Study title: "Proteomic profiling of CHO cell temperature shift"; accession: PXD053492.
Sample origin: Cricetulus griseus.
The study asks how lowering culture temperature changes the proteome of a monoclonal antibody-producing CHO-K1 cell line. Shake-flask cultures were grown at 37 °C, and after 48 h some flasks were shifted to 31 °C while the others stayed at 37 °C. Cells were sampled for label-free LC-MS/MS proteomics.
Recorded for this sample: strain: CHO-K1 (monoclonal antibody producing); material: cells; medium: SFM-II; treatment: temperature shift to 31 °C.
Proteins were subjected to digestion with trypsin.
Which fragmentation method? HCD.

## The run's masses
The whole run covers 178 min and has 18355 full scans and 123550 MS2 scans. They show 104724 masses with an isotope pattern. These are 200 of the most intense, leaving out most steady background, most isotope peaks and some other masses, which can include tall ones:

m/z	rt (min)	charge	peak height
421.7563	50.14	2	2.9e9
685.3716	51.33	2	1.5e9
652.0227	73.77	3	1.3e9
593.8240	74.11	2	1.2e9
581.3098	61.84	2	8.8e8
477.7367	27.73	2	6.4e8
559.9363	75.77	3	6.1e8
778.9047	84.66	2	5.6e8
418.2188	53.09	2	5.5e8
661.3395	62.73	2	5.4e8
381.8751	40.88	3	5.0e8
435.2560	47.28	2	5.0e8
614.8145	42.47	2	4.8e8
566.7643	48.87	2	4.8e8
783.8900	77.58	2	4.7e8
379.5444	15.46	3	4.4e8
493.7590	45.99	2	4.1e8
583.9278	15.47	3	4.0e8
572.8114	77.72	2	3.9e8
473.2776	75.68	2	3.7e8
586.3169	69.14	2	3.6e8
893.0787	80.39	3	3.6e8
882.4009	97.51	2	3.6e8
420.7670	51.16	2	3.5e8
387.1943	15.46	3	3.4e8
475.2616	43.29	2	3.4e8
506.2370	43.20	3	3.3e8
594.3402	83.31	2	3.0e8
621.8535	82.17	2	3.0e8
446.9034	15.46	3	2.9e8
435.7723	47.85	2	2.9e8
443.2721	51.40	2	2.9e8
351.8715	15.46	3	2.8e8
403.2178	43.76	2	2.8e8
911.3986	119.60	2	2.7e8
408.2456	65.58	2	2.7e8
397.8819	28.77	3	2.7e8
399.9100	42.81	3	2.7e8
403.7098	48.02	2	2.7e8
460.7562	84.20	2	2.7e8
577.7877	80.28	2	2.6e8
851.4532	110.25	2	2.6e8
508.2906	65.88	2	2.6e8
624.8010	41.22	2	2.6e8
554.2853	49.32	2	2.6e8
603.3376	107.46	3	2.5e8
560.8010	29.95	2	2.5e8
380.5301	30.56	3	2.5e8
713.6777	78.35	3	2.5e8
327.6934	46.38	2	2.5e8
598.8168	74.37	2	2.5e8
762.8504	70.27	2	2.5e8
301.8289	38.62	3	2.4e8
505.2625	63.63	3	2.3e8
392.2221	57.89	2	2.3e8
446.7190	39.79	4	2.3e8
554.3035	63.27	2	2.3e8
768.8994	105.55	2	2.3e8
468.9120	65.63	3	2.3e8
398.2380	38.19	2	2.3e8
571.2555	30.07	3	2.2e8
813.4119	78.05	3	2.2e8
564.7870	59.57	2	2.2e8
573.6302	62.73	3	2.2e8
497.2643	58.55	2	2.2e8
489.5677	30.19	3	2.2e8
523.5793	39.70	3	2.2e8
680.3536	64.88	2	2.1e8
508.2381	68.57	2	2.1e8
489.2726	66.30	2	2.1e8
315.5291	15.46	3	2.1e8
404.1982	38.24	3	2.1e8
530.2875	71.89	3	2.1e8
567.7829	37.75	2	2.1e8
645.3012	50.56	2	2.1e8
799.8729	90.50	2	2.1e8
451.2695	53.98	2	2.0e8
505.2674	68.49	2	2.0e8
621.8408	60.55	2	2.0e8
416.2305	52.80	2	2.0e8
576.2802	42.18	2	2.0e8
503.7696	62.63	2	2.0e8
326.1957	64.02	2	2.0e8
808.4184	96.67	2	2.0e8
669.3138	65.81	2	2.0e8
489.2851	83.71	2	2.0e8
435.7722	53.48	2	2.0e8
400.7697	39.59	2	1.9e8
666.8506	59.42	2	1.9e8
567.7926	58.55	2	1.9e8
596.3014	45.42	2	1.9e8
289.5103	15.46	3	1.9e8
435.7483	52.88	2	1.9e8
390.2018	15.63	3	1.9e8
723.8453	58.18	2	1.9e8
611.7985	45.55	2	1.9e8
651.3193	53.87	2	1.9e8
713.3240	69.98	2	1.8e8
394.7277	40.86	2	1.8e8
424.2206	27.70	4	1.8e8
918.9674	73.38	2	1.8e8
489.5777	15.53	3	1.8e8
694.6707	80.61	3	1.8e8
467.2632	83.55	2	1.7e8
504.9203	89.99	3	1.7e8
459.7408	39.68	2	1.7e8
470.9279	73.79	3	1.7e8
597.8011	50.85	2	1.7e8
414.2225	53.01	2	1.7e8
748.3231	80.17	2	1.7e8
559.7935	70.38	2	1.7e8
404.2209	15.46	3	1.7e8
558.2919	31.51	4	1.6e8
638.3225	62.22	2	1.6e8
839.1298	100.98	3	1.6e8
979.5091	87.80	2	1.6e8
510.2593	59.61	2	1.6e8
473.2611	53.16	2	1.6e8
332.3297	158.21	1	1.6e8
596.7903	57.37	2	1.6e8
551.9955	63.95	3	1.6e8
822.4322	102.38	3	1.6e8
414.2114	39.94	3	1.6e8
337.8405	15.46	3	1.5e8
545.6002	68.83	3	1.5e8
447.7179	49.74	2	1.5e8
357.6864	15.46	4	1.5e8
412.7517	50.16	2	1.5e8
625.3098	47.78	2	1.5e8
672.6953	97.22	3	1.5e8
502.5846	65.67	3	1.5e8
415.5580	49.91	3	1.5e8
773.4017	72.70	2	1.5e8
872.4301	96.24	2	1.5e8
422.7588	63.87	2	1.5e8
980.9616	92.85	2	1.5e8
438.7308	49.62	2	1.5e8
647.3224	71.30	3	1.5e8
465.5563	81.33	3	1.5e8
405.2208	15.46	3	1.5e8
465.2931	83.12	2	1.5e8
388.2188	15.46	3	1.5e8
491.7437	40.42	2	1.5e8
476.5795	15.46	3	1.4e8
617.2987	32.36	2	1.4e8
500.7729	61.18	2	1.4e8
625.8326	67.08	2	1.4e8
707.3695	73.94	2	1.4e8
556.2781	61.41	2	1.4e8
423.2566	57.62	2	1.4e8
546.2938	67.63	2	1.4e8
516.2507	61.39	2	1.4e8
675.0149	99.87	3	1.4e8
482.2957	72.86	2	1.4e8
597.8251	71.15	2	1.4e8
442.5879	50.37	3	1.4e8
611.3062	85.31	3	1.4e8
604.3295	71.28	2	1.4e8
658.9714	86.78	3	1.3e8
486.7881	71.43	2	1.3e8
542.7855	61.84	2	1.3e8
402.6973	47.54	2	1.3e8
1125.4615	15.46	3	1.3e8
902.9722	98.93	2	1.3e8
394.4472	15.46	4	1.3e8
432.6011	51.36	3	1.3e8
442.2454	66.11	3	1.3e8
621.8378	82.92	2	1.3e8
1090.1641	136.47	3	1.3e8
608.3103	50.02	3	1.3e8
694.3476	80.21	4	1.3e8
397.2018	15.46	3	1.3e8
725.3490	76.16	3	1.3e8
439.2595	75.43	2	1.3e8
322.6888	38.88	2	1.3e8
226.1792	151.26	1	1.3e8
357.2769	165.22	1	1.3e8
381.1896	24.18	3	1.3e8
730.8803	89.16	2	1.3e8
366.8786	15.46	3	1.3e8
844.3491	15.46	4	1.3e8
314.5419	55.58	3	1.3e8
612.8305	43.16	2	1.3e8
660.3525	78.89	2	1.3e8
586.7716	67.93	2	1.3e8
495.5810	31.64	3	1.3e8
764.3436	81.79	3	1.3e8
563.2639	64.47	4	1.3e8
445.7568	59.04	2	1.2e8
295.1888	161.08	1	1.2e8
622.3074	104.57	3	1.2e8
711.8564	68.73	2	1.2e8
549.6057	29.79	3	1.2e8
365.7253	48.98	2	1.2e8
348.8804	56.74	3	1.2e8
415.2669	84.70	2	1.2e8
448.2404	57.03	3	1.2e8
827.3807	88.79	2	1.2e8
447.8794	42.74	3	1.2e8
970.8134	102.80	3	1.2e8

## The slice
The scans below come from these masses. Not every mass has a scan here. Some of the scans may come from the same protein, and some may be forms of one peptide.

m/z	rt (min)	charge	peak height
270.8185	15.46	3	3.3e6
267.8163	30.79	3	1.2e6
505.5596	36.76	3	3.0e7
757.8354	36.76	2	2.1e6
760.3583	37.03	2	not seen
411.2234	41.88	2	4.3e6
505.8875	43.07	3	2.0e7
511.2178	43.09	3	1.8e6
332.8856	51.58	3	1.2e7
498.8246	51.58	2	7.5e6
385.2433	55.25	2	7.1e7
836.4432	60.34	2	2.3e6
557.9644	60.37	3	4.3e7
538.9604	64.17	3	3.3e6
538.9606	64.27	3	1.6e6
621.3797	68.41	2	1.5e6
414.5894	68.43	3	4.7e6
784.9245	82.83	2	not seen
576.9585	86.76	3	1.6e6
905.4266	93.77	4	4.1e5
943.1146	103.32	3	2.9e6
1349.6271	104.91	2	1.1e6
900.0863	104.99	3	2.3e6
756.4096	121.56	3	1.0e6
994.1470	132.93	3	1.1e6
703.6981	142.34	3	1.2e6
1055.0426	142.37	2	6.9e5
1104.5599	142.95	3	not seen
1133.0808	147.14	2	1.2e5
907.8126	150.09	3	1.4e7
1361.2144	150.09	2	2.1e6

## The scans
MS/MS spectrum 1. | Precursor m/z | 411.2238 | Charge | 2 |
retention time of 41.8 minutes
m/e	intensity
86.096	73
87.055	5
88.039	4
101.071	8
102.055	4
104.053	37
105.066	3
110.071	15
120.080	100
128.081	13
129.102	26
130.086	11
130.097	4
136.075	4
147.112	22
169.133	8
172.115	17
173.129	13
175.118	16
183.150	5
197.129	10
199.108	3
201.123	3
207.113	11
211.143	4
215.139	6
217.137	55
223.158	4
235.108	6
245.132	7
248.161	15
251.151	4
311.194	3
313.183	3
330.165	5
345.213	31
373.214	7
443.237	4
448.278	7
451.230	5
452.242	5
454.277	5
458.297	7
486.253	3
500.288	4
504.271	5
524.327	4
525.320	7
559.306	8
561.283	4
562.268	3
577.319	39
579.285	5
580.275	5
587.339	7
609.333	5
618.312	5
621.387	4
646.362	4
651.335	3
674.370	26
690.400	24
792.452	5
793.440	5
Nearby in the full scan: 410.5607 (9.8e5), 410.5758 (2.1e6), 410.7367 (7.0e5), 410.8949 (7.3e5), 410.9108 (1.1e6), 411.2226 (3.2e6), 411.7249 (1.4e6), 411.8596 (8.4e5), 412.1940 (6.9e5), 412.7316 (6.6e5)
Top candidate: FSEIPTK (confidence 98%)
Protein: Endoplasmic reticulum lectin (Erlec1, G3HFL2)
What each peak is:
Imm-F 120.080
Imm-L/I 86.096
y3 345.213
y1-H2O 129.102
y6 674.370
y1 147.112
y2 248.161
a2 207.113
y1-NH3 130.086
y4 458.297
y5 587.339
b2 235.108
SEI internal 330.165
Imm-E 102.055
Further peaks fit a co-eluting peptide: LPVQNGPIVHR, 3+, precursor 410.58. Ions: y1 175.118, b2 211.143, y4 524.327, b6 609.333, y5 621.387, y7 792.452

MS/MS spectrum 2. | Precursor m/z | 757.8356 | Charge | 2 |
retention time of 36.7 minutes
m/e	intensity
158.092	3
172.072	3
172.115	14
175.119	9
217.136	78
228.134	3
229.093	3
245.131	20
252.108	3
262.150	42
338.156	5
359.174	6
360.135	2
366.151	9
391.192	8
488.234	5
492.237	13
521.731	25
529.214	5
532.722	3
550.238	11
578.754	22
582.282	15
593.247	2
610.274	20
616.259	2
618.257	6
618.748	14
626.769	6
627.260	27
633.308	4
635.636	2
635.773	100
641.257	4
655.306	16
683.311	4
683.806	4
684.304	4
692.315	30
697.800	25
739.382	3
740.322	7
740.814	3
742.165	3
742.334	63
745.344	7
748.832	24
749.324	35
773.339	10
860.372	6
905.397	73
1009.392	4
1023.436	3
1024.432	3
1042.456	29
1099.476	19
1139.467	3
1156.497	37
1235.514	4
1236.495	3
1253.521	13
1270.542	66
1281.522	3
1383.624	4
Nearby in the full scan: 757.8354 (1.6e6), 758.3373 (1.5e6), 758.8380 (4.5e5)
Top candidate: MINGGHYSYTESR (confidence 99%)
Protein: protein deglycase (Park7, G3IEU2)
What each peak is:
y11++ 635.773
a2 217.136
y7 905.397
y11 1270.542
y6 742.334
y2 262.150
y10 1156.497
p-NH3++ 749.324
y12++ 692.315
y8 1042.456
b11++ 627.260
y8++ 521.731
p-H2O++ 748.832
y10++ 578.754
b2 245.131
b6 610.274
y9 1099.476
y5 655.306
a6 582.282
b11-NH3++ 618.748
b11 1253.521
y4 492.237
y9++ 550.238
b7 773.339
y1 175.119
NGGH internal 366.151
y3 391.192
a7 745.344
b8 860.372
b3 359.174
b11-H2O++ 618.257
y11-H2O++ 626.769
y12-NH3++ isotope 684.304
y12 1383.624
y12-NH3++ 683.806
b11-H2O 1235.514
y12-H2O++ 683.311
NG internal 172.072
b9 isotope 1024.432
b9 1023.436
NGG internal 229.093
GGH internal 252.108
IN internal 228.134
b11-NH3 1236.495
y1-NH3 158.092
y10-NH3 1139.467
b6-NH3 593.247

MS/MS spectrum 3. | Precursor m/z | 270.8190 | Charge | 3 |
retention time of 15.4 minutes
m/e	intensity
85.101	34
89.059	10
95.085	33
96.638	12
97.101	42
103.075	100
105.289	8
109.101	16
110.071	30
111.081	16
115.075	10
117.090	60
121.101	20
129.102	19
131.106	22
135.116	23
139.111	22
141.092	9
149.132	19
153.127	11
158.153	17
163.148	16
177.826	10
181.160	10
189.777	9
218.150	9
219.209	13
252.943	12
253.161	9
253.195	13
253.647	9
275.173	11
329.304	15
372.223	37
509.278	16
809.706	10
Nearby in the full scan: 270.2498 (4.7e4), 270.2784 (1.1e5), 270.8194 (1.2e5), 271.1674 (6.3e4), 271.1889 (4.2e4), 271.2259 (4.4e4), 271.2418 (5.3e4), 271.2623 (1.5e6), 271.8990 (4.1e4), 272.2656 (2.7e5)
Top candidate: VTTHPGAK (confidence 90%)
Protein: protein deglycase (Park7, G3IEU2)
What each peak is:
y4 372.223
Imm-H 110.071
y1-H2O 129.102
y5 509.278
y3 275.173
y2 218.150

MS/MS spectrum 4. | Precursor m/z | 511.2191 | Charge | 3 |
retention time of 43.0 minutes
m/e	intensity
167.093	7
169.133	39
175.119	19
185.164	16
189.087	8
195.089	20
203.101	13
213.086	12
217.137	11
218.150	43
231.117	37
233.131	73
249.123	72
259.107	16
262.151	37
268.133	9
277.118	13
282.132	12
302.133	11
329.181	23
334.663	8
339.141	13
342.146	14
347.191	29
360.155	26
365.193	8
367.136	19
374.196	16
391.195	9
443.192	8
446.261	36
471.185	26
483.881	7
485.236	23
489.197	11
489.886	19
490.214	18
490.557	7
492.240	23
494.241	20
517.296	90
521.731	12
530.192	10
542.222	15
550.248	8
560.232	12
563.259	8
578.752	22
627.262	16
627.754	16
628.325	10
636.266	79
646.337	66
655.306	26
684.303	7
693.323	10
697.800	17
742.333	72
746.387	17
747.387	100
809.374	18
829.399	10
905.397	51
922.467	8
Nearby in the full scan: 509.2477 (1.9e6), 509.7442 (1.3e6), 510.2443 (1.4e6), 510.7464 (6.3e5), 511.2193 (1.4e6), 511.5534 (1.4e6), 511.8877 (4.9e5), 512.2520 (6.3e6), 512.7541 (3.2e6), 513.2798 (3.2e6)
Relative to scan 2, the neutral mass is about 16.98 Da heavier. Recurring here: that scan's y3, y4, y5, y6, y7, y8++, y9++ and y10++. Shifted by that mass: that scan's b6 to 627.262.
Top candidate: M[+15.9949]IN[+0.9840]GGHYSYTESR (confidence 99%)
Protein: protein deglycase (Park7, G3IEU2)
What each peak is:
y11++ 636.266
a2 233.131
y6 742.333
y7 905.397
y2 262.151
y5 655.306
y4 492.240
y10++ 578.752
y1 175.119
N[+0.9840]GGH internal 367.136
p-CH4SO+++ 489.886
y11-NH3++ 627.754
b6 627.262
y8++ 521.731
y3 391.195
b6-CH4SO 563.259
y9++ 550.248
y12-NH3++ 684.303

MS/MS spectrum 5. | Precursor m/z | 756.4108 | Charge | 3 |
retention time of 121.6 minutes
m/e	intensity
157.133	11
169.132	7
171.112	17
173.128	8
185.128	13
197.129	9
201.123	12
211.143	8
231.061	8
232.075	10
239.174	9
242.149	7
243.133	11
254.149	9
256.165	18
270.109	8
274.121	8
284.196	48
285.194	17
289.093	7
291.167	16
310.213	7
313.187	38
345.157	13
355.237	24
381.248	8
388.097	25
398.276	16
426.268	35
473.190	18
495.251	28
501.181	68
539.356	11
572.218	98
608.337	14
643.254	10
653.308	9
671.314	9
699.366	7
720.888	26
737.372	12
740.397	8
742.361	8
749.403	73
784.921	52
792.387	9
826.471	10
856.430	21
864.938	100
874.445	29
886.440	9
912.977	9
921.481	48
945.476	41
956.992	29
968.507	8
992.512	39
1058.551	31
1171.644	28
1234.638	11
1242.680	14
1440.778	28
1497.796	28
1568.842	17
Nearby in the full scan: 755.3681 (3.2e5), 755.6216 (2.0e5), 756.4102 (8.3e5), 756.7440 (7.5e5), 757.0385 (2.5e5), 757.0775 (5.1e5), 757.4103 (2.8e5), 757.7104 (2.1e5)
Top candidate: GLIAAIC[+57.0215]AGPTALLAHEIGFGSK (confidence 99%)
Protein: protein deglycase (Park7, G3IEU2)
What each peak is:
y17++ 864.938
y15++ 749.403
y16++ 784.921
y18++ 921.481
b3 284.196
y9 945.476
y20++ 992.512
b5 426.268
y10 1058.551
y19++ 956.992
y8 874.445
y11 1171.644
y5 495.251
y14 1440.778
y15 1497.796
y14++ 720.888
b4 355.237
y8-H2O 856.430
IAA internal 256.165
b2 171.112
y16 1568.842
y3 291.167
a5 398.276
y6 608.337
y12 1242.680
IA internal 185.128
AIC[+57.0215] internal 345.157
y7 737.372
b6 539.356
EI internal 243.133
IA-CO internal 157.133
C[+57.0215]A internal 232.075
y18-NH3++ 912.977
y15-H2O++ 740.397
IC[+57.0215] internal 274.121
C[+57.0215]AG internal 289.093

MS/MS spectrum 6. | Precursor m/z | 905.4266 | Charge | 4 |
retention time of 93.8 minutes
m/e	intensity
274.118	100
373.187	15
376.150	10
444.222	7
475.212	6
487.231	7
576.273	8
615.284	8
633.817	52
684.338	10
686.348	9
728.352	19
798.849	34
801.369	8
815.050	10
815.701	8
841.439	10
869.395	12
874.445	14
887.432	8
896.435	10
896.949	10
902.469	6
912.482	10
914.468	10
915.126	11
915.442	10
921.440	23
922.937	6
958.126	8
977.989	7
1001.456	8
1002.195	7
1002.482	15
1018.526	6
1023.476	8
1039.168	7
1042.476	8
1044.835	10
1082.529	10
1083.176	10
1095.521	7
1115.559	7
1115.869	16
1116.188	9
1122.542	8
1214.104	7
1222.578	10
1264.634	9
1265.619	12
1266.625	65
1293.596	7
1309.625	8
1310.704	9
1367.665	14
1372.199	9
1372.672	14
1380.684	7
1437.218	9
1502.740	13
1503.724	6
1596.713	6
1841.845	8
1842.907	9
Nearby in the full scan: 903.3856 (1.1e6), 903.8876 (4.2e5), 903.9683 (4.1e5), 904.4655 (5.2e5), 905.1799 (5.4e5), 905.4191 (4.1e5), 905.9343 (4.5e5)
Top candidate: SWVNQMESQTGEASKLPYDVTPEQALSHEEVK with an M+1 precursor (confidence 50%); else SWVNQMESQ[+0.9840]TGEASKLPYDVTPEQALSHEEVK (confidence 40%)
The extra dalton could be deamidation or an isotope peak.
Protein: Ras GTPase-activating-like protein IQGAP1 (Iqgap1, A0A8C2MPD4)
What each peak is under the best match:
b2 274.118
y11 1266.625
y11++ 633.817
y16++ 921.440
y6 728.352
b3 373.187
y12 1367.665
y25+++ 915.126
y12++ 684.338
y29+++ 1082.529
PYD internal 376.150
y7 841.439
y8 912.482
y25++ 1372.199
y23++ 1264.634
y26+++ 958.126
b5 615.284
b4 487.231
y17++ 977.989
y22++ 1214.104
y30+++ 1115.559

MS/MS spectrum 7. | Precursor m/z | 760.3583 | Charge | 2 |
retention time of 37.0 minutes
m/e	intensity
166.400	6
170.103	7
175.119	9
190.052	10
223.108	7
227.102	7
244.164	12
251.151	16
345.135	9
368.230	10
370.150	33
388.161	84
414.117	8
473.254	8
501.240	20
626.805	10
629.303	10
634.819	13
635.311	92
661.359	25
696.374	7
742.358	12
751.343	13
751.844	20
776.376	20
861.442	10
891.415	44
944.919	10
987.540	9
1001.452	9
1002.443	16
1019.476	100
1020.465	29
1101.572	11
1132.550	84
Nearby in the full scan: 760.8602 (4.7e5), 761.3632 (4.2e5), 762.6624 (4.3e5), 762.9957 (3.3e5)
Top candidate: SYHLQDDGTQTVR (confidence 99%)
Protein: Endoplasmic reticulum lectin (Erlec1, G3HFL2)
What each peak is:
y9 1019.476
y11++ 635.311
b3 388.161
y10 1132.550
y8 891.415
b3-H2O 370.150
y6 661.359
b4 501.240
p-NH3++ 751.844
y7 776.376
HL internal 251.151
y9-NH3 1002.443
p-H2O++ 751.343
b5 629.303
y11-NH3++ 626.805
y1 175.119
y9-H2O 1001.452
a2 223.108

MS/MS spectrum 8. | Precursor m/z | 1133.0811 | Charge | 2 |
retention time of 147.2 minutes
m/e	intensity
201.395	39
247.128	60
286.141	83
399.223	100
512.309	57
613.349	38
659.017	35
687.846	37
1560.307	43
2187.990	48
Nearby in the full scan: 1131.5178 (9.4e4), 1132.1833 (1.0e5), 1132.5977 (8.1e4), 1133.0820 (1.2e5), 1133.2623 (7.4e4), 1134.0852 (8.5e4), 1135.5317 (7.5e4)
Top candidate: DGLILTSQGPGTSFEFALAIVE (confidence 60%)
Protein: protein deglycase (Park7, G3IEU2), if the peptide is right
What each peak is:
b4 399.223
b3 286.141
y2 247.128
b5 512.309
b6 613.349

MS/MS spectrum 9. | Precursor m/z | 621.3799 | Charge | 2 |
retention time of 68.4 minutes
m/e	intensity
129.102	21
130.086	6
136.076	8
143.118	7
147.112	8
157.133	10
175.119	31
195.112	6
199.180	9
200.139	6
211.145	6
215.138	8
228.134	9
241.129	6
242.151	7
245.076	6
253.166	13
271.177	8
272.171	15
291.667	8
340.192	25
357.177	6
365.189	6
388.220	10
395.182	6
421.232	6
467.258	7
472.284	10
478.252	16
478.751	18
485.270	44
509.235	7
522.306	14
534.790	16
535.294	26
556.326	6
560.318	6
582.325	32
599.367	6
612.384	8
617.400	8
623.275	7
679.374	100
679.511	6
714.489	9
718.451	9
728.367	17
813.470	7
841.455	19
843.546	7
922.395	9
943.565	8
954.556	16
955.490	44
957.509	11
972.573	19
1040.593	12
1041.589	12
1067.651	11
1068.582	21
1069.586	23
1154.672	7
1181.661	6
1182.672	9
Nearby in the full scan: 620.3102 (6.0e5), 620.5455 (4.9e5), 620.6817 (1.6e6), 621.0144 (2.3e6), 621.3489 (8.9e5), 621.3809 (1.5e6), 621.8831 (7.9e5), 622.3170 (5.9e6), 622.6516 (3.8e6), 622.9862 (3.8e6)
Top candidate: LREEVITLIR (confidence 90%)
Protein: Ras GTPase-activating-like protein IQGAP1 (Iqgap1, A0A8C2MPD4)
What each peak is:
y1 175.119
y8 972.573
b8 954.556
b2-NH3 253.166
b9 1067.651
y6 714.489
p-H2O++ 612.384
y2-NH3 271.177
y7 843.546
y9-NH3++ 556.326
Further peaks fit a co-eluting peptide: LEHENPSDPQTPLIFK, 3+, precursor 622.32. Ions: y1 147.112, b4 509.235, y5 617.400, b5 623.275, y6 718.451, b8 922.395, y8 943.565

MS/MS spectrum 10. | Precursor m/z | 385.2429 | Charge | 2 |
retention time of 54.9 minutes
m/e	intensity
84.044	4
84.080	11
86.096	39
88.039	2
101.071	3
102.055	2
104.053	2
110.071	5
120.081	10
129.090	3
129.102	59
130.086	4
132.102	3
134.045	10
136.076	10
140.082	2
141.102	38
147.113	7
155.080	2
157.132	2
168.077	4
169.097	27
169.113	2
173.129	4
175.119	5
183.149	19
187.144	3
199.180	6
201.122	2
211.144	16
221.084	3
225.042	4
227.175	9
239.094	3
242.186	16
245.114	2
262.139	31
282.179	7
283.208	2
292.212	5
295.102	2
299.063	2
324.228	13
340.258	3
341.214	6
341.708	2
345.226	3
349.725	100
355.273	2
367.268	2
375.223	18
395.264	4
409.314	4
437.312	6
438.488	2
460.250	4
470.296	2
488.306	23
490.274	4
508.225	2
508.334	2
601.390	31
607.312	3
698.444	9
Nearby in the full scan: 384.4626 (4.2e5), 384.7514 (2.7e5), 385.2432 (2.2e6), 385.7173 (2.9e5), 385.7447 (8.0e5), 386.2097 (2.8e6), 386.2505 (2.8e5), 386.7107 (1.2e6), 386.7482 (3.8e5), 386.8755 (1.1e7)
Top candidate: APLLLKD (confidence 99%)
Protein: protein deglycase (Park7, G3IEU2)
What each peak is:
y6++ 349.725
Imm-L/I 86.096
a2 141.102
y2 262.139
y5 601.390
b2 169.097
y4 488.306
PL-CO internal 183.149
y3 375.223
LK internal 242.186
PL internal 211.144
PLL internal 324.228
Imm-K-NH3 84.080
y1 134.045
y6 698.444
LL internal 227.175
b3 282.179
y6-NH3++ 341.214
LL-CO internal 199.180
PLLL internal 437.312
b4 395.264
LLL internal 340.258
y2-NH3 245.114
Imm-D 88.039
y4-H2O 470.296
a4 367.268

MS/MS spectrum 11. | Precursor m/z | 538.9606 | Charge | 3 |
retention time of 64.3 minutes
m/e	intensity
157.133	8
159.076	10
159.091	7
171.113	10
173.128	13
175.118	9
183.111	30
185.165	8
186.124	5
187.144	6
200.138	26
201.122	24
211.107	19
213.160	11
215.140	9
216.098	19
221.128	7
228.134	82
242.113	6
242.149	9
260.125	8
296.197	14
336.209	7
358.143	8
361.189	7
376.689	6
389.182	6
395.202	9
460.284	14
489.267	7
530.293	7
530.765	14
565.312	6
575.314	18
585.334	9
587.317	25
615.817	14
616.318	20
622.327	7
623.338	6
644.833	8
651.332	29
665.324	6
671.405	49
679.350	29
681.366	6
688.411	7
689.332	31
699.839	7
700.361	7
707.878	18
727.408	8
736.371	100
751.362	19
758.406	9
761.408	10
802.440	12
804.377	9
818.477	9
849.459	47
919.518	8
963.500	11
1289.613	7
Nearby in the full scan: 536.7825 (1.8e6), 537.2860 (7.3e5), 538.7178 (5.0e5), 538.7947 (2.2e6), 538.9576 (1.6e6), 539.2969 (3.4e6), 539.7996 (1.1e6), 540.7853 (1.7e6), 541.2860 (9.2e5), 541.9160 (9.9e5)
Top candidate: VTIAGLAGKDPVQCSR (confidence 99%)
Protein: protein deglycase (Park7, G3IEU2)
What each peak is:
y6 689.332
b2-H2O 183.111
y13++ 651.332
y11++ 587.317
b2 201.122
y12++ isotope 616.318
y14++ 707.878
y12++ 615.817
b3-H2O 296.197
y10++ 530.765
a2 173.128
IAG internal 242.149
y1 175.118
y15++ 758.406
y7 804.377

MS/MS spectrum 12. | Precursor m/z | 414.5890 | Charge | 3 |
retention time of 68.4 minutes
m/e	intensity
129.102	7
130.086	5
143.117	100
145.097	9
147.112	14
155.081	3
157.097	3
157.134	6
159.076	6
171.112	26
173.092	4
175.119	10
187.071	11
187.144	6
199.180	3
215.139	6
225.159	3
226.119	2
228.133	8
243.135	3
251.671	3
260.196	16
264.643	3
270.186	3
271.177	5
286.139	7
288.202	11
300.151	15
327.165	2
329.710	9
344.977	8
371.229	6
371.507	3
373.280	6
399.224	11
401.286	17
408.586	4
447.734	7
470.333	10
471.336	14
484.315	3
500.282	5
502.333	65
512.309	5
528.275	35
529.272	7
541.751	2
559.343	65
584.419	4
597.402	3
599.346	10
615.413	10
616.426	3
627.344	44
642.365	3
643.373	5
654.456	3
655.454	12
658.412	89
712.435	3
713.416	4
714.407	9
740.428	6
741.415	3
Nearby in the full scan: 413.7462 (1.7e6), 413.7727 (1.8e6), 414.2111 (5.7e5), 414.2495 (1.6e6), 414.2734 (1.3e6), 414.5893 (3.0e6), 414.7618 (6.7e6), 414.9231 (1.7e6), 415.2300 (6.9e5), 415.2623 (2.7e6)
Top candidate: LREEVITLIR (confidence 99%)
Protein: Ras GTPase-activating-like protein IQGAP1 (Iqgap1, A0A8C2MPD4)
What each peak is:
y4 502.333
b5 627.344
b4 528.275
y3 401.286
y2 288.202
y1 175.119
y5 615.413
a5 599.346
b6 740.428
a4 500.282
y2-NH3 271.177
p-H2O+++ 408.586
a6 712.435
b4++ 264.643
y4++ 251.671
y5-H2O 597.402

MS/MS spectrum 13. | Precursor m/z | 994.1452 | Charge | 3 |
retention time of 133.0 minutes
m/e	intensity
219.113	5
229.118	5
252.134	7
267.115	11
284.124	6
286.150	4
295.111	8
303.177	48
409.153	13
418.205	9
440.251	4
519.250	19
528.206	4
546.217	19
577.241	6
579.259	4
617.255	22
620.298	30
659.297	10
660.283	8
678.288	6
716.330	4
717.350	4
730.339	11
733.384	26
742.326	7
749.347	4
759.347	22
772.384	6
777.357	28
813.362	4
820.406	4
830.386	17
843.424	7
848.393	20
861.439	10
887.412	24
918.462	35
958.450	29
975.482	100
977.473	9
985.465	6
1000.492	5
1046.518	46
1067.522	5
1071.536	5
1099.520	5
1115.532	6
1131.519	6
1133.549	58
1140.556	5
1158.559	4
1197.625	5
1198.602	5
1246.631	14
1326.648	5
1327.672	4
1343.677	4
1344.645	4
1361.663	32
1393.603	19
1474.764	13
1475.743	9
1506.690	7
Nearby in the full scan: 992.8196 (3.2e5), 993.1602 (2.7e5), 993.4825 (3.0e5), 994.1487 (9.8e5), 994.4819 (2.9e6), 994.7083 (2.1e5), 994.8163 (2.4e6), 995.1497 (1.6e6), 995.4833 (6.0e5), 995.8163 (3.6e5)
Top candidate: YMNPATVAPDAFDIIDLSAGGQLTTDQR (confidence 99%)
Protein: Ras GTPase-activating-like protein IQGAP1 (Iqgap1, A0A8C2MPD4)
What each peak is:
y9 975.482
y11 1133.549
y2 303.177
y10 1046.518
y8 918.462
y13 1361.663
y5 620.298
y9-NH3 958.450
b7 777.357
y6 733.384
b7-H2O 759.347
b8 848.393
b13 1393.603
PDAFD internal 546.217
y4 519.250
b8-H2O 830.386
y12 1246.631
b3 409.153
a2 267.115
y7 861.439
PDAFDI internal 659.297
y3 418.205
b2 295.111
b6-H2O 660.283
y7-H2O 843.424
b14 1506.690
b11 1131.519
APD internal 284.124
b6 678.288
b5 577.241
y11-H2O 1115.532
DI internal 229.118
AF internal 219.113
PATVA internal 440.251
y26++ 1343.677
y13-NH3 1344.645
y2-NH3 286.150
a8 820.406

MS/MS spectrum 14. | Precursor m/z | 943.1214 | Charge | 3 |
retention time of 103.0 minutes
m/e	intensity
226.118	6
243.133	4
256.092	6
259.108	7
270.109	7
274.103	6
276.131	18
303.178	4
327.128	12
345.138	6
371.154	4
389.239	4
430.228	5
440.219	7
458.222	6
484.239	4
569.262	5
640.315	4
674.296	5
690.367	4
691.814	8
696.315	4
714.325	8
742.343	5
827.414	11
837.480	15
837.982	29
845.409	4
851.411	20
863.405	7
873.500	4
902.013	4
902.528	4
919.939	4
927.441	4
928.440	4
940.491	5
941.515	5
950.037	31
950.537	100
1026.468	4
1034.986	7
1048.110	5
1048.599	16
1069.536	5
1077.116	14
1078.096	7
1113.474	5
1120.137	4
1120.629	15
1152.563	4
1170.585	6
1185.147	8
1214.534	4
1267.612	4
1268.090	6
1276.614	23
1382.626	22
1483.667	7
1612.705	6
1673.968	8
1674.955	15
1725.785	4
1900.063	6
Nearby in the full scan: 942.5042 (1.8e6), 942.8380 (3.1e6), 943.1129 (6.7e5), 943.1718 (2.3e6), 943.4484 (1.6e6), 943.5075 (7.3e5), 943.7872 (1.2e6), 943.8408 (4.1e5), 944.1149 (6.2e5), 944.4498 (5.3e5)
Top candidate: FQPGDTLTEILETPATSEQEAEHQR (confidence 90%)
Protein: Ras GTPase-activating-like protein IQGAP1 (Iqgap1, A0A8C2MPD4)
What each peak is:
y23++ 1276.614
y12 1382.626
b2 276.131
y12++ 691.814
y13 1483.667
y15++ 863.405
b2-NH3 259.108
y18++ 1034.986
PGD internal 270.109
y14 1612.705
y23-NH3++ 1268.090
y13++ 742.343
y9 1113.474
y15 1725.785
y5 640.315
PGDTL internal 484.239
y10 1214.534
y16++ 919.939
PGDT internal 371.154
y8 1026.468
y2 303.178
y23-H2O++ 1267.612
Further peaks fit a co-eluting peptide: GESALESGPVPGAPGGGPVHAVTVVTLLEK, 3+, precursor 942.50. Ions: b3 274.103, b4 345.138, y3 389.239, b5 458.222, b7 674.296, b10 927.441

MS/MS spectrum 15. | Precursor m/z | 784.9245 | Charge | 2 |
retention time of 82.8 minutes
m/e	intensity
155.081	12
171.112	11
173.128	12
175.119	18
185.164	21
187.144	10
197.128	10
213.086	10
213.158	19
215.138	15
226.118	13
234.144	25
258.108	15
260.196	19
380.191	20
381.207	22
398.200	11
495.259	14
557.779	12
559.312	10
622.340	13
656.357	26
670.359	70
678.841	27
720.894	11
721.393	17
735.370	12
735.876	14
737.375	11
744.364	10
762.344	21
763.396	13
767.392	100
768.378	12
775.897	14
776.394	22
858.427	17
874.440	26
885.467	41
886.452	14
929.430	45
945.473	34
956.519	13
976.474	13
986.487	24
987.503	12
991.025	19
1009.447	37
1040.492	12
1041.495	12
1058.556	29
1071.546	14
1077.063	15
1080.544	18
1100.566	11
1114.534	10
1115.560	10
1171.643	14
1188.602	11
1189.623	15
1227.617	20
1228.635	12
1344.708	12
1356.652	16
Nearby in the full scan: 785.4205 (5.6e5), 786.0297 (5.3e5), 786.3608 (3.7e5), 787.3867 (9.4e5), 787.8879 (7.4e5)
Relative to scan 5, this peptide measures about 698.38 Da lighter. Recurring here: that scan's y5, y7, y8, y9, y10, y11 and y14++.
Top candidate: AGPTALLAHEIGFGSK (confidence 99%)
Protein: protein deglycase (Park7, G3IEU2)
What each peak is:
y9 945.473
y10 1058.556
y8 874.440
y2 234.144
b5-H2O 380.191
y14++ isotope 721.393
y5 495.259
y11 1171.643
b3 226.118
y7 737.375
b5 398.200
y14++ 720.894

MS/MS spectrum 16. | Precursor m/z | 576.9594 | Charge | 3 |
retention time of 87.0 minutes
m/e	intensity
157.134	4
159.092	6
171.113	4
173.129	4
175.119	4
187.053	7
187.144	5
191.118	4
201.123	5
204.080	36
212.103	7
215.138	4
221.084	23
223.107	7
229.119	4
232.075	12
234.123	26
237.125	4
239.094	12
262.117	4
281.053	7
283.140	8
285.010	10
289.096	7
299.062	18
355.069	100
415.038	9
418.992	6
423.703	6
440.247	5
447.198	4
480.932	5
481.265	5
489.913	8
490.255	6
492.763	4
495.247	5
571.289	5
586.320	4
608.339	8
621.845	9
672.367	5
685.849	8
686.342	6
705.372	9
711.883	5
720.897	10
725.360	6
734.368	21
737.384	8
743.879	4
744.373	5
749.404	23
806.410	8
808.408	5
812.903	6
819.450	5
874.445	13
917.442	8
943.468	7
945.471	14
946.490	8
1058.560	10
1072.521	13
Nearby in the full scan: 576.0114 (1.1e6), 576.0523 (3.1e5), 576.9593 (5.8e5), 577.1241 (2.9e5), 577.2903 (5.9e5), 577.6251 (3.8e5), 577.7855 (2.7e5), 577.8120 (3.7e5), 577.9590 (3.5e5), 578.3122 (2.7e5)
Relative to scan 15, the neutral mass is about 160.02 Da heavier. Recurring here: scan 15's y5, y7, y8, y9, y10 and y14++.
Top candidate: C[+57.0215]AGPTALLAHEIGFGSK (confidence 99%)
Protein: protein deglycase (Park7, G3IEU2)
What each peak is:
a2 204.080
y15++ 749.404
y9 945.471
y8 874.445
b2 232.075
y14++ 720.897
y10 1058.560
y12++ 621.845
y7 737.384
y6 608.339
b3 289.096
y5 495.247
p-NH3+++ 571.289
y14+++ isotope 481.265
y14-H2O++ 711.883
y14+++ 480.932
y13++ 672.367
y11++ 586.320
GFG internal 262.117

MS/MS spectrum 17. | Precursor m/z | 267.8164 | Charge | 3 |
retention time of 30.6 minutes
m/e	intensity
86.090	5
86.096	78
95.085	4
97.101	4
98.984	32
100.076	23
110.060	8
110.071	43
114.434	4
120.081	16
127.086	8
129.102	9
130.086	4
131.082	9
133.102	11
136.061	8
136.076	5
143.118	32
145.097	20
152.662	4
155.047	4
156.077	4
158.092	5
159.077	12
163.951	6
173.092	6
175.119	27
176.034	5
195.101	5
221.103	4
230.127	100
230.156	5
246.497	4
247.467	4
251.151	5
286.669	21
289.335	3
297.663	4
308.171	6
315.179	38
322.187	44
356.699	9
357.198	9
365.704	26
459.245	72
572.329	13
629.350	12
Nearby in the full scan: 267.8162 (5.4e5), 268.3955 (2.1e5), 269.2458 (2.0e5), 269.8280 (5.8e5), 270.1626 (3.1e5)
Top candidate: ATGLHFR (confidence 99%)
Protein: Ras GTPase-activating-like protein IQGAP1 (Iqgap1, A0A8C2MPD4)
What each peak is:
y3++ 230.127
Imm-L/I 86.096
y3 459.245
y2 322.187
Imm-H 110.071
y5++ 315.179
y1 175.119
y6++ 365.704
y4++ 286.669
a2 145.097
Imm-F 120.081
y4 572.329
y5 629.350
TG internal 159.077
TG-CO internal 131.082
y6-H2O++ 356.699
b2 173.092
GLH internal 308.171
LH internal 251.151
y1-NH3 158.092

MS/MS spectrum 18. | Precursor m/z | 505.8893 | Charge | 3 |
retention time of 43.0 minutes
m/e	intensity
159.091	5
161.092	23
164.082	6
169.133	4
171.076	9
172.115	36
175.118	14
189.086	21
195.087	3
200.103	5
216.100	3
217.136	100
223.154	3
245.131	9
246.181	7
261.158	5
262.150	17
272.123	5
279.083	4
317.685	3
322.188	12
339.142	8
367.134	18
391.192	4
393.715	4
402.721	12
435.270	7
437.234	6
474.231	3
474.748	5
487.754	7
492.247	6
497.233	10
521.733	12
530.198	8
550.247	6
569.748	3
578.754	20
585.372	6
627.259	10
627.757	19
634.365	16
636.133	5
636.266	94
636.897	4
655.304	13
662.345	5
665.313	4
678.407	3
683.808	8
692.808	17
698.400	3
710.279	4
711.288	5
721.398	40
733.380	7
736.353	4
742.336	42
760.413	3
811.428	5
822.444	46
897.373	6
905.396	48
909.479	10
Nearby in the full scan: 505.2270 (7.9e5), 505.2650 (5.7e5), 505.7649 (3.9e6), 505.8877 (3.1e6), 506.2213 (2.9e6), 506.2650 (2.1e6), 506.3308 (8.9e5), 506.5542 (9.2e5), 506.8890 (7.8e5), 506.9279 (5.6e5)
Relative to scan 2, this peptide measures about 0.99 Da heavier. The peaks in common include scan 2's y2, y3, y5, y6, y7, y8++, y9++ and y10++. Shifted by that mass, divided by the ion's charge: scan 2's b11++ to 627.757, y11++ to 636.266, y12++ to 692.808.
Top candidate: MIN[+0.9840]GGHYSYTESR (confidence 99%)
Protein: protein deglycase (Park7, G3IEU2)
What each peak is:
a2 217.136
y11++ 636.266
y7 905.396
y6 742.336
y10++ 578.754
b11++ 627.757
N[+0.9840]GGH internal 367.134
y2 262.150
y12++ 692.808
y1 175.118
y5 655.304
y8++ 521.733
y11-H2O++ 627.259
b2 245.131
y12-H2O++ 683.808
y9++ 550.247
y3 391.192
y10-H2O++ 569.748
GH internal 195.087
y4-H2O 474.231

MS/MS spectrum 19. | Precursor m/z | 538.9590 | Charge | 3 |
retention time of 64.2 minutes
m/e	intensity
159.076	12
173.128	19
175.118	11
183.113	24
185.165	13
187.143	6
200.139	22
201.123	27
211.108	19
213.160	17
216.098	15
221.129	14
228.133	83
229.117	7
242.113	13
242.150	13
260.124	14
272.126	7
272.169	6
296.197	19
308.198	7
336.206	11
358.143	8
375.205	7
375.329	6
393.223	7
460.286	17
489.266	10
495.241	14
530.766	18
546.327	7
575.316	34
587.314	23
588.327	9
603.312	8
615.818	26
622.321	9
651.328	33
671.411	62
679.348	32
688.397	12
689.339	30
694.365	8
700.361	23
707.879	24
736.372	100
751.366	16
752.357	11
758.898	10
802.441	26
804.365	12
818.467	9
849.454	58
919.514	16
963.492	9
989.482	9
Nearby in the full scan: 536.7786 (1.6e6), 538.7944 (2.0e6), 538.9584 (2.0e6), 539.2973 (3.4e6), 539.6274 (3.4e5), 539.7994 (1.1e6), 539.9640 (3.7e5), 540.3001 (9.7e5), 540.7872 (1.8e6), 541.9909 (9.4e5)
The same precursor as scan 11 and at about the same time. Shared peaks include that scan's y1, y6, y7, y10++, y11++, y12++, y13++ and y14++.
Top candidate: VTIAGLAGKDPVQCSR (confidence 99%)
Protein: protein deglycase (Park7, G3IEU2)
What each peak is:
y13++ 651.328
y6 689.339
b2 201.123
y12++ 615.818
b2-H2O 183.113
y14++ 707.879
y11++ 587.314
a2 173.128
b3-H2O 296.197
y10++ 530.766
y9++ 495.241
IAG internal 242.150
y7 804.365
y1 175.118
y9 989.482

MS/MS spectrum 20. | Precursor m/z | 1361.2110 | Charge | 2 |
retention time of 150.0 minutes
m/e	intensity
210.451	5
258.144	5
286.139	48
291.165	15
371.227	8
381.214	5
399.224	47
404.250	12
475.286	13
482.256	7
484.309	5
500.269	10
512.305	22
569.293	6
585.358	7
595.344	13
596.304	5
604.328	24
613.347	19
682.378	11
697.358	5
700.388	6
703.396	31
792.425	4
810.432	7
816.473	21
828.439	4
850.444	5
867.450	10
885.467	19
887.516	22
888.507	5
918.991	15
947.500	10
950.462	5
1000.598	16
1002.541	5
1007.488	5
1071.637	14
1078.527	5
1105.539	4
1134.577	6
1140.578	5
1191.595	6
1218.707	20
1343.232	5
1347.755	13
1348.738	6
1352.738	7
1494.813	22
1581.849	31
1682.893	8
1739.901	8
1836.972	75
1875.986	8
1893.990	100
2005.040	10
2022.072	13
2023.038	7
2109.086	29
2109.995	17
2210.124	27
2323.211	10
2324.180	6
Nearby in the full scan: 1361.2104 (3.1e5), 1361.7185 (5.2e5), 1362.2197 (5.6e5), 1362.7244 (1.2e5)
Top candidate: DGLILTSQGPGTSFEFALAIVEALSGK (confidence 99%)
Protein: protein deglycase (Park7, G3IEU2)
What each peak is:
y19 1893.990
y18 1836.972
b3 286.139
b4 399.224
y7 703.396
y15 1581.849
y21 2109.086
y22 2210.124
y6 604.328
y14 1494.813
y9 887.516
b5 512.305
y8 816.473
y12 1218.707
b9 885.467
b6 613.347
y10 1000.598
y3 291.165
y18++ 918.991
y11 1071.637
y13 1347.755
y20 2022.072
y5 475.286
b6-H2O 595.344
y4 404.250
b7-H2O 682.378
y23 2323.211
b9-H2O 867.450
y19++ 947.500
y20-NH3 2005.040
a4 371.227
y19-H2O 1875.986
y17 1739.901
y16 1682.893
b8-H2O 810.432
a6 585.358
b7 700.388
b4-H2O 381.214
b12 1140.578
a3 258.144
a5 484.309
b8 828.439

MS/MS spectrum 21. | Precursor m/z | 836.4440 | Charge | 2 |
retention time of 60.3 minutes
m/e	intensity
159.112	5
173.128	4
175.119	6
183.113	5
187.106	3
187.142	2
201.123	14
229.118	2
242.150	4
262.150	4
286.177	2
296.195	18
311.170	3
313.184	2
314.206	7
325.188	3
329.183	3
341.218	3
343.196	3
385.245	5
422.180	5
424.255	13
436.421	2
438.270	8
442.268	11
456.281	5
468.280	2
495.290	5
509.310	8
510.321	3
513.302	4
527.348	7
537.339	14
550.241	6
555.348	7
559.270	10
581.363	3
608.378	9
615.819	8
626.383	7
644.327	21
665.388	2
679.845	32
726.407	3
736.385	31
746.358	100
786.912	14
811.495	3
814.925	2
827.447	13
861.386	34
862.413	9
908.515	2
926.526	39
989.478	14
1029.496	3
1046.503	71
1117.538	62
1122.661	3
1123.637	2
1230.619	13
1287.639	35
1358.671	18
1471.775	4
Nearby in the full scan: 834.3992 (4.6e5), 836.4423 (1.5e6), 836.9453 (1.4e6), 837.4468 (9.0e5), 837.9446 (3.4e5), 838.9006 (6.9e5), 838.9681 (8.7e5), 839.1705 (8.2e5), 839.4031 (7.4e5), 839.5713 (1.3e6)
Relative to scan 11, this peptide measures about 57.01 Da heavier. Recurring here: scan 11's b2 and y1. Shifted by that mass, divided by the ion's charge: that scan's y6 to 746.358, y7 to 861.386, y10++ to 559.270, y11++ to 615.819, y12++ to 644.327.
Top candidate: VTIAGLAGKDPVQC[+57.0215]SR (confidence 99%)
Protein: protein deglycase (Park7, G3IEU2)
What each peak is:
y6 746.358
y9 1046.503
y10 1117.538
b10 926.526
y12 1287.639
y7 861.386
y13++ 679.845
y14++ 736.385
y12++ 644.327
y13 1358.671
b3-H2O 296.195
y8 989.478
y15++ 786.912
b2 201.123
b6-H2O 537.339
b5-H2O 424.255
p-H2O++ 827.447
y11 1230.619
b5 442.268
y10++ 559.270
b7-H2O 608.378
y11++ 615.819
b3 314.206
b6 555.348
b7 626.383
y1 175.119
y4 550.241
b4 385.245
b2-H2O 183.113
y3 422.180
IAG internal 242.150
y14 1471.775
a2 173.128
y2 262.150
TIAG internal 343.196
b12 1122.661
PVQ internal 325.188
b9 811.495
b10-H2O 908.515
b8-H2O 665.388
TIA internal 286.177
AGLA internal 313.184

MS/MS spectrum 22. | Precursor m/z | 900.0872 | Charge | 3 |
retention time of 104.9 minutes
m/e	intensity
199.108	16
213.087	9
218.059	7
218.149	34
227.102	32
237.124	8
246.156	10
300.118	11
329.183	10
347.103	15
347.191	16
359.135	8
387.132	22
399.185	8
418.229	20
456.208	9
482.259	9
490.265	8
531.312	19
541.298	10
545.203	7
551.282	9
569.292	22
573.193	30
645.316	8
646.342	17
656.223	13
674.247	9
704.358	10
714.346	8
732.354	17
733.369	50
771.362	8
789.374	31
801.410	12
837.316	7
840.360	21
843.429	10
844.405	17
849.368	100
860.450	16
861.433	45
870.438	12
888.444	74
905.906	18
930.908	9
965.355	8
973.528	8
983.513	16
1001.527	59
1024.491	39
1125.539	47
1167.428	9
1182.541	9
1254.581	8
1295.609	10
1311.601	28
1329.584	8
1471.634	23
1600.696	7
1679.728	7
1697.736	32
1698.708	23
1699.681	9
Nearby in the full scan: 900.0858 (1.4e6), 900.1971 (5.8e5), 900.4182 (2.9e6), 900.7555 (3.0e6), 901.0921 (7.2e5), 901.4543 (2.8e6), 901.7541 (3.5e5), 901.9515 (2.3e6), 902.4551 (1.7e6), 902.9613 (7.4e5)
Top candidate: SPDVGLYGVIPEC[+57.0215]GETYQSDLAEAK (confidence 99%)
Protein: Ras GTPase-activating-like protein IQGAP1 (Iqgap1, A0A8C2MPD4)
What each peak is:
y15++ 849.368
b9 888.444
b10 1001.527
y7 733.369
y10 1125.539
y8 861.433
y9 1024.491
y2 218.149
y15 1697.736
PE internal 227.102
b8 789.374
PEC[+57.0215]GE internal 573.193
y12 1311.601
y13 1471.634
PEC[+57.0215] internal 387.132
b6 569.292
y15-H2O++ 840.360
y4 418.229
y5 531.312
y16++ 905.906
y8-NH3 844.405
b7 732.354
y6 646.342
y3 347.191
PE-CO internal 199.108
b10-H2O 983.513
a9 860.450
EC[+57.0215]G internal 347.103
b9-H2O 870.438
b3 300.118
a6 541.298
y3-H2O 329.183
a7 704.358
PEC[+57.0215]GET internal 674.247
PDVGL internal 482.259
b6-H2O 551.282
b5 456.208
PD internal 213.087
b4 399.185
b7-H2O 714.346
a10 973.528
y11 1254.581
b8-H2O 771.362
y15-H2O 1679.728
C[+57.0215]G internal 218.059

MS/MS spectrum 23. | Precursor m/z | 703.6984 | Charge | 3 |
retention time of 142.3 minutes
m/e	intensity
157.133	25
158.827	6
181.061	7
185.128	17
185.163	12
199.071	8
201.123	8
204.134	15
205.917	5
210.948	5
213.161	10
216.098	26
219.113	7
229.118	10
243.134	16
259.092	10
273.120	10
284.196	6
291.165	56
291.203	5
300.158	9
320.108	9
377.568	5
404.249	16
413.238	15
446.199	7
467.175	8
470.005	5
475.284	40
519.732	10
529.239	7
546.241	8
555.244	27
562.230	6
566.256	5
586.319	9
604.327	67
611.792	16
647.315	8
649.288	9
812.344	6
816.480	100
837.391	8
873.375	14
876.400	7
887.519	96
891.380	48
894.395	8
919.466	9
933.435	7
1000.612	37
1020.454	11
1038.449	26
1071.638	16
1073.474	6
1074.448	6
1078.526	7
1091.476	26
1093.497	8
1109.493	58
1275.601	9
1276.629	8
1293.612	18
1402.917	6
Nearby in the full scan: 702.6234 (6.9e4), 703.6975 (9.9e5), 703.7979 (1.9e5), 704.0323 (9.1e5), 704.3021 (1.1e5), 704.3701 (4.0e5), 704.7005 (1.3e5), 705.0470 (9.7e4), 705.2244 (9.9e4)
Against scan 20, this peptide measures about 612.33 Da lighter. Recurring here: that scan's y3, y4, y5, y6, y8, y9, y10 and y11.
Top candidate: SQGPGTSFEFALAIVEALSGK (confidence 99%)
Protein: protein deglycase (Park7, G3IEU2)
What each peak is:
y8 816.480
y9 887.519
y6 604.327
b11 1109.493
y3 291.165
b9 891.380
y5 475.284
y10 1000.612
b10 1038.449
b11-H2O 1091.476
b2 216.098
AL-CO internal 157.133
b13 1293.612
AL internal 185.128
y4 404.249
y11 1071.638
y2 204.134
AIVE internal 413.238
b9-H2O 873.375
IV-CO internal 185.163
b10-H2O 1020.454
IV internal 213.161
b3 273.120
VE internal 229.118
b13-H2O 1275.601
y6-H2O 586.319
LS internal 201.123
b2-NH3 199.071
FA internal 219.113
AIV internal 284.196

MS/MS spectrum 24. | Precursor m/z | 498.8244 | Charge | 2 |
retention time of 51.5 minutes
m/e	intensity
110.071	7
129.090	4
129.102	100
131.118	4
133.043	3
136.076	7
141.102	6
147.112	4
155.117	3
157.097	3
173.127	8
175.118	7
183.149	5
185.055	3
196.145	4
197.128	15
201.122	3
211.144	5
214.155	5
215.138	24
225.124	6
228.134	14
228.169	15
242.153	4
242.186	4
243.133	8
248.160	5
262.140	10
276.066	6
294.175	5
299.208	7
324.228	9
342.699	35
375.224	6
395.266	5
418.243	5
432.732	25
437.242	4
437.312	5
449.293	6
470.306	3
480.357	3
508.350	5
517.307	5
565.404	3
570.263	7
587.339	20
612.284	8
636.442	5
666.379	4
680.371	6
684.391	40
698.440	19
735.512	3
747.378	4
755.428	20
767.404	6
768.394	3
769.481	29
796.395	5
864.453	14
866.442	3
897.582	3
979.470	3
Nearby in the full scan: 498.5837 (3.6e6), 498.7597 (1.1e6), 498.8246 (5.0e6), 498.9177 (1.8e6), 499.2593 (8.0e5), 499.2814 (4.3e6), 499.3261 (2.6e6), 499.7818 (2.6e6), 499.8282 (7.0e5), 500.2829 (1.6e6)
Against scan 10, this peptide measures about 227.16 Da heavier. The peaks in common include scan 10's y2, y3 and y6.
Top candidate: VKAPLLLKD (confidence 99%)
Protein: protein deglycase (Park7, G3IEU2)
What each peak is:
y7 769.481
y6 698.440
b2 228.169
y2 262.140
b3 299.208
y8++ 449.293
y3 375.224
b2-NH3 211.144
b7 735.512
y8 897.582

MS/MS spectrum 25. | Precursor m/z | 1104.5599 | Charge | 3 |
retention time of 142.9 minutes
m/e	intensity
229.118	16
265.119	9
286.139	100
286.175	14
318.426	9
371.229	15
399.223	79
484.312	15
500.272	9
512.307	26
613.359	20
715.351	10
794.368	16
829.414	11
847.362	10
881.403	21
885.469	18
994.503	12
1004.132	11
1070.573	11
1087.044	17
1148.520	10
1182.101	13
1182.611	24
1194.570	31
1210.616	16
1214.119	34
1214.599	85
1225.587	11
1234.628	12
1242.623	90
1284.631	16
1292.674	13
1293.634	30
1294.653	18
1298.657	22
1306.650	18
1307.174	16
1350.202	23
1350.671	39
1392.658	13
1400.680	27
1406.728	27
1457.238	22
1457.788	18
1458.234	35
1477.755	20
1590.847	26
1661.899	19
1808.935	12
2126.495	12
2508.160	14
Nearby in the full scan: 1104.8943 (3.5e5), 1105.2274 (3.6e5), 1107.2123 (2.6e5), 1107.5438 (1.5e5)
Compared with scan 20, this peptide measures about 590.25 Da heavier. Recurring here: scan 20's b3, b4, b5, b6 and b9. Shifted by that mass: scan 20's y3 to 881.403 (y8 here), y4 to 994.503 (y9 here), y6 to 1194.570 (y11 here), y7 to 1293.634 (y12 here), y8 to 1406.728 (y13 here).
Top candidate: DGLILTSQGPGTSFEFALAIVEALSGKEM[+15.9949]ADK (confidence 99%)
Protein: protein deglycase (Park7, G3IEU2)
What each peak is:
b3 286.139
y24++ 1242.623
b4 399.223
y23++ 1214.119
y11 1194.570
y12 1293.634
y27++ 1400.680
y13 1406.728
b5 512.307
y15 1590.847
y28++ 1457.238
y8 881.403
b6 613.359
y14 1477.755
y16 1661.899
y25++ 1306.650
b9 885.469
VE internal 229.118
b13-NH3 1210.616
y7 794.368
a5 484.312
a4 371.229
y17 1808.935
y9 994.503

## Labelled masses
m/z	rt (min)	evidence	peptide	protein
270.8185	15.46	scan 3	VTTHPGAK	Park7
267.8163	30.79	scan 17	ATGLHFR	Iqgap1
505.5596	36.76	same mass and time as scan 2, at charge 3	MINGGHYSYTESR	Park7
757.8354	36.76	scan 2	MINGGHYSYTESR	Park7
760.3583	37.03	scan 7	SYHLQDDGTQTVR	Erlec1
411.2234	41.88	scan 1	FSEIPTK	Erlec1
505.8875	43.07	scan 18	MIN[+0.9840]GGHYSYTESR	Park7
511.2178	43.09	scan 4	M[+15.9949]IN[+0.9840]GGHYSYTESR	Park7
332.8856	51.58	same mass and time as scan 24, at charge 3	VKAPLLLKD	Park7
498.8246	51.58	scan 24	VKAPLLLKD	Park7
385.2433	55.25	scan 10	APLLLKD	Park7
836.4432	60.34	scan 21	VTIAGLAGKDPVQC[+57.0215]SR	Park7
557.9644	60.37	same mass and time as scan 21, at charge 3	VTIAGLAGKDPVQC[+57.0215]SR	Park7
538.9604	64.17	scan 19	VTIAGLAGKDPVQCSR	Park7
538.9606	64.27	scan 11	VTIAGLAGKDPVQCSR	Park7
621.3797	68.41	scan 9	LREEVITLIR	Iqgap1
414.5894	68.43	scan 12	LREEVITLIR	Iqgap1
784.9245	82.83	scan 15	AGPTALLAHEIGFGSK	Park7
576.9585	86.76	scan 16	C[+57.0215]AGPTALLAHEIGFGSK	Park7
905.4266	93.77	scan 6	SWVNQMESQTGEASKLPYDVTPEQALSHEEVK with an M+1 precursor (uncertain)	Iqgap1
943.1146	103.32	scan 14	FQPGDTLTEILETPATSEQEAEHQR	Iqgap1
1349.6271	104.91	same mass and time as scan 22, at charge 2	SPDVGLYGVIPEC[+57.0215]GETYQSDLAEAK	Iqgap1
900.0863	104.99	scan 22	SPDVGLYGVIPEC[+57.0215]GETYQSDLAEAK	Iqgap1
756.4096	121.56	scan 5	GLIAAIC[+57.0215]AGPTALLAHEIGFGSK	Park7
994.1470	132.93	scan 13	YMNPATVAPDAFDIIDLSAGGQLTTDQR	Iqgap1
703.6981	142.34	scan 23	SQGPGTSFEFALAIVEALSGK	Park7
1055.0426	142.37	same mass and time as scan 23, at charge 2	SQGPGTSFEFALAIVEALSGK	Park7
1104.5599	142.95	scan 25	DGLILTSQGPGTSFEFALAIVEALSGKEM[+15.9949]ADK	Park7
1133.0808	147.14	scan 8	DGLILTSQGPGTSFEFALAIVE (uncertain)	Park7, if the peptide is right
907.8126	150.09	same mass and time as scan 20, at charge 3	DGLILTSQGPGTSFEFALAIVEALSGK	Park7
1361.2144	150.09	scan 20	DGLILTSQGPGTSFEFALAIVEALSGK	Park7

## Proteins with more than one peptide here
- Scans 1 and 7: 2 peptides of Endoplasmic reticulum lectin (Erlec1, G3HFL2). These scans cover residues 173-179 and 397-409 of its 483 residues.
- Scans 2, 3, 4, 5, 10, 11, 15, 16, 18, 19, 20, 21, 23, 24 and 25: 11 peptides of protein deglycase (Park7, G3IEU2). These scans cover residues 33-48, 100-130, 133-145 and 149-189 of its 189 residues. Scan 8 may belong here too.
- Scans 6, 9, 12, 13, 14, 17 and 22: 6 peptides of Ras GTPase-activating-like protein IQGAP1 (Iqgap1, A0A8C2MPD4). These scans cover residues 105-111, 648-672, 892-901, 1097-1128, 1195-1222 and 1398-1422 of its 1657 residues.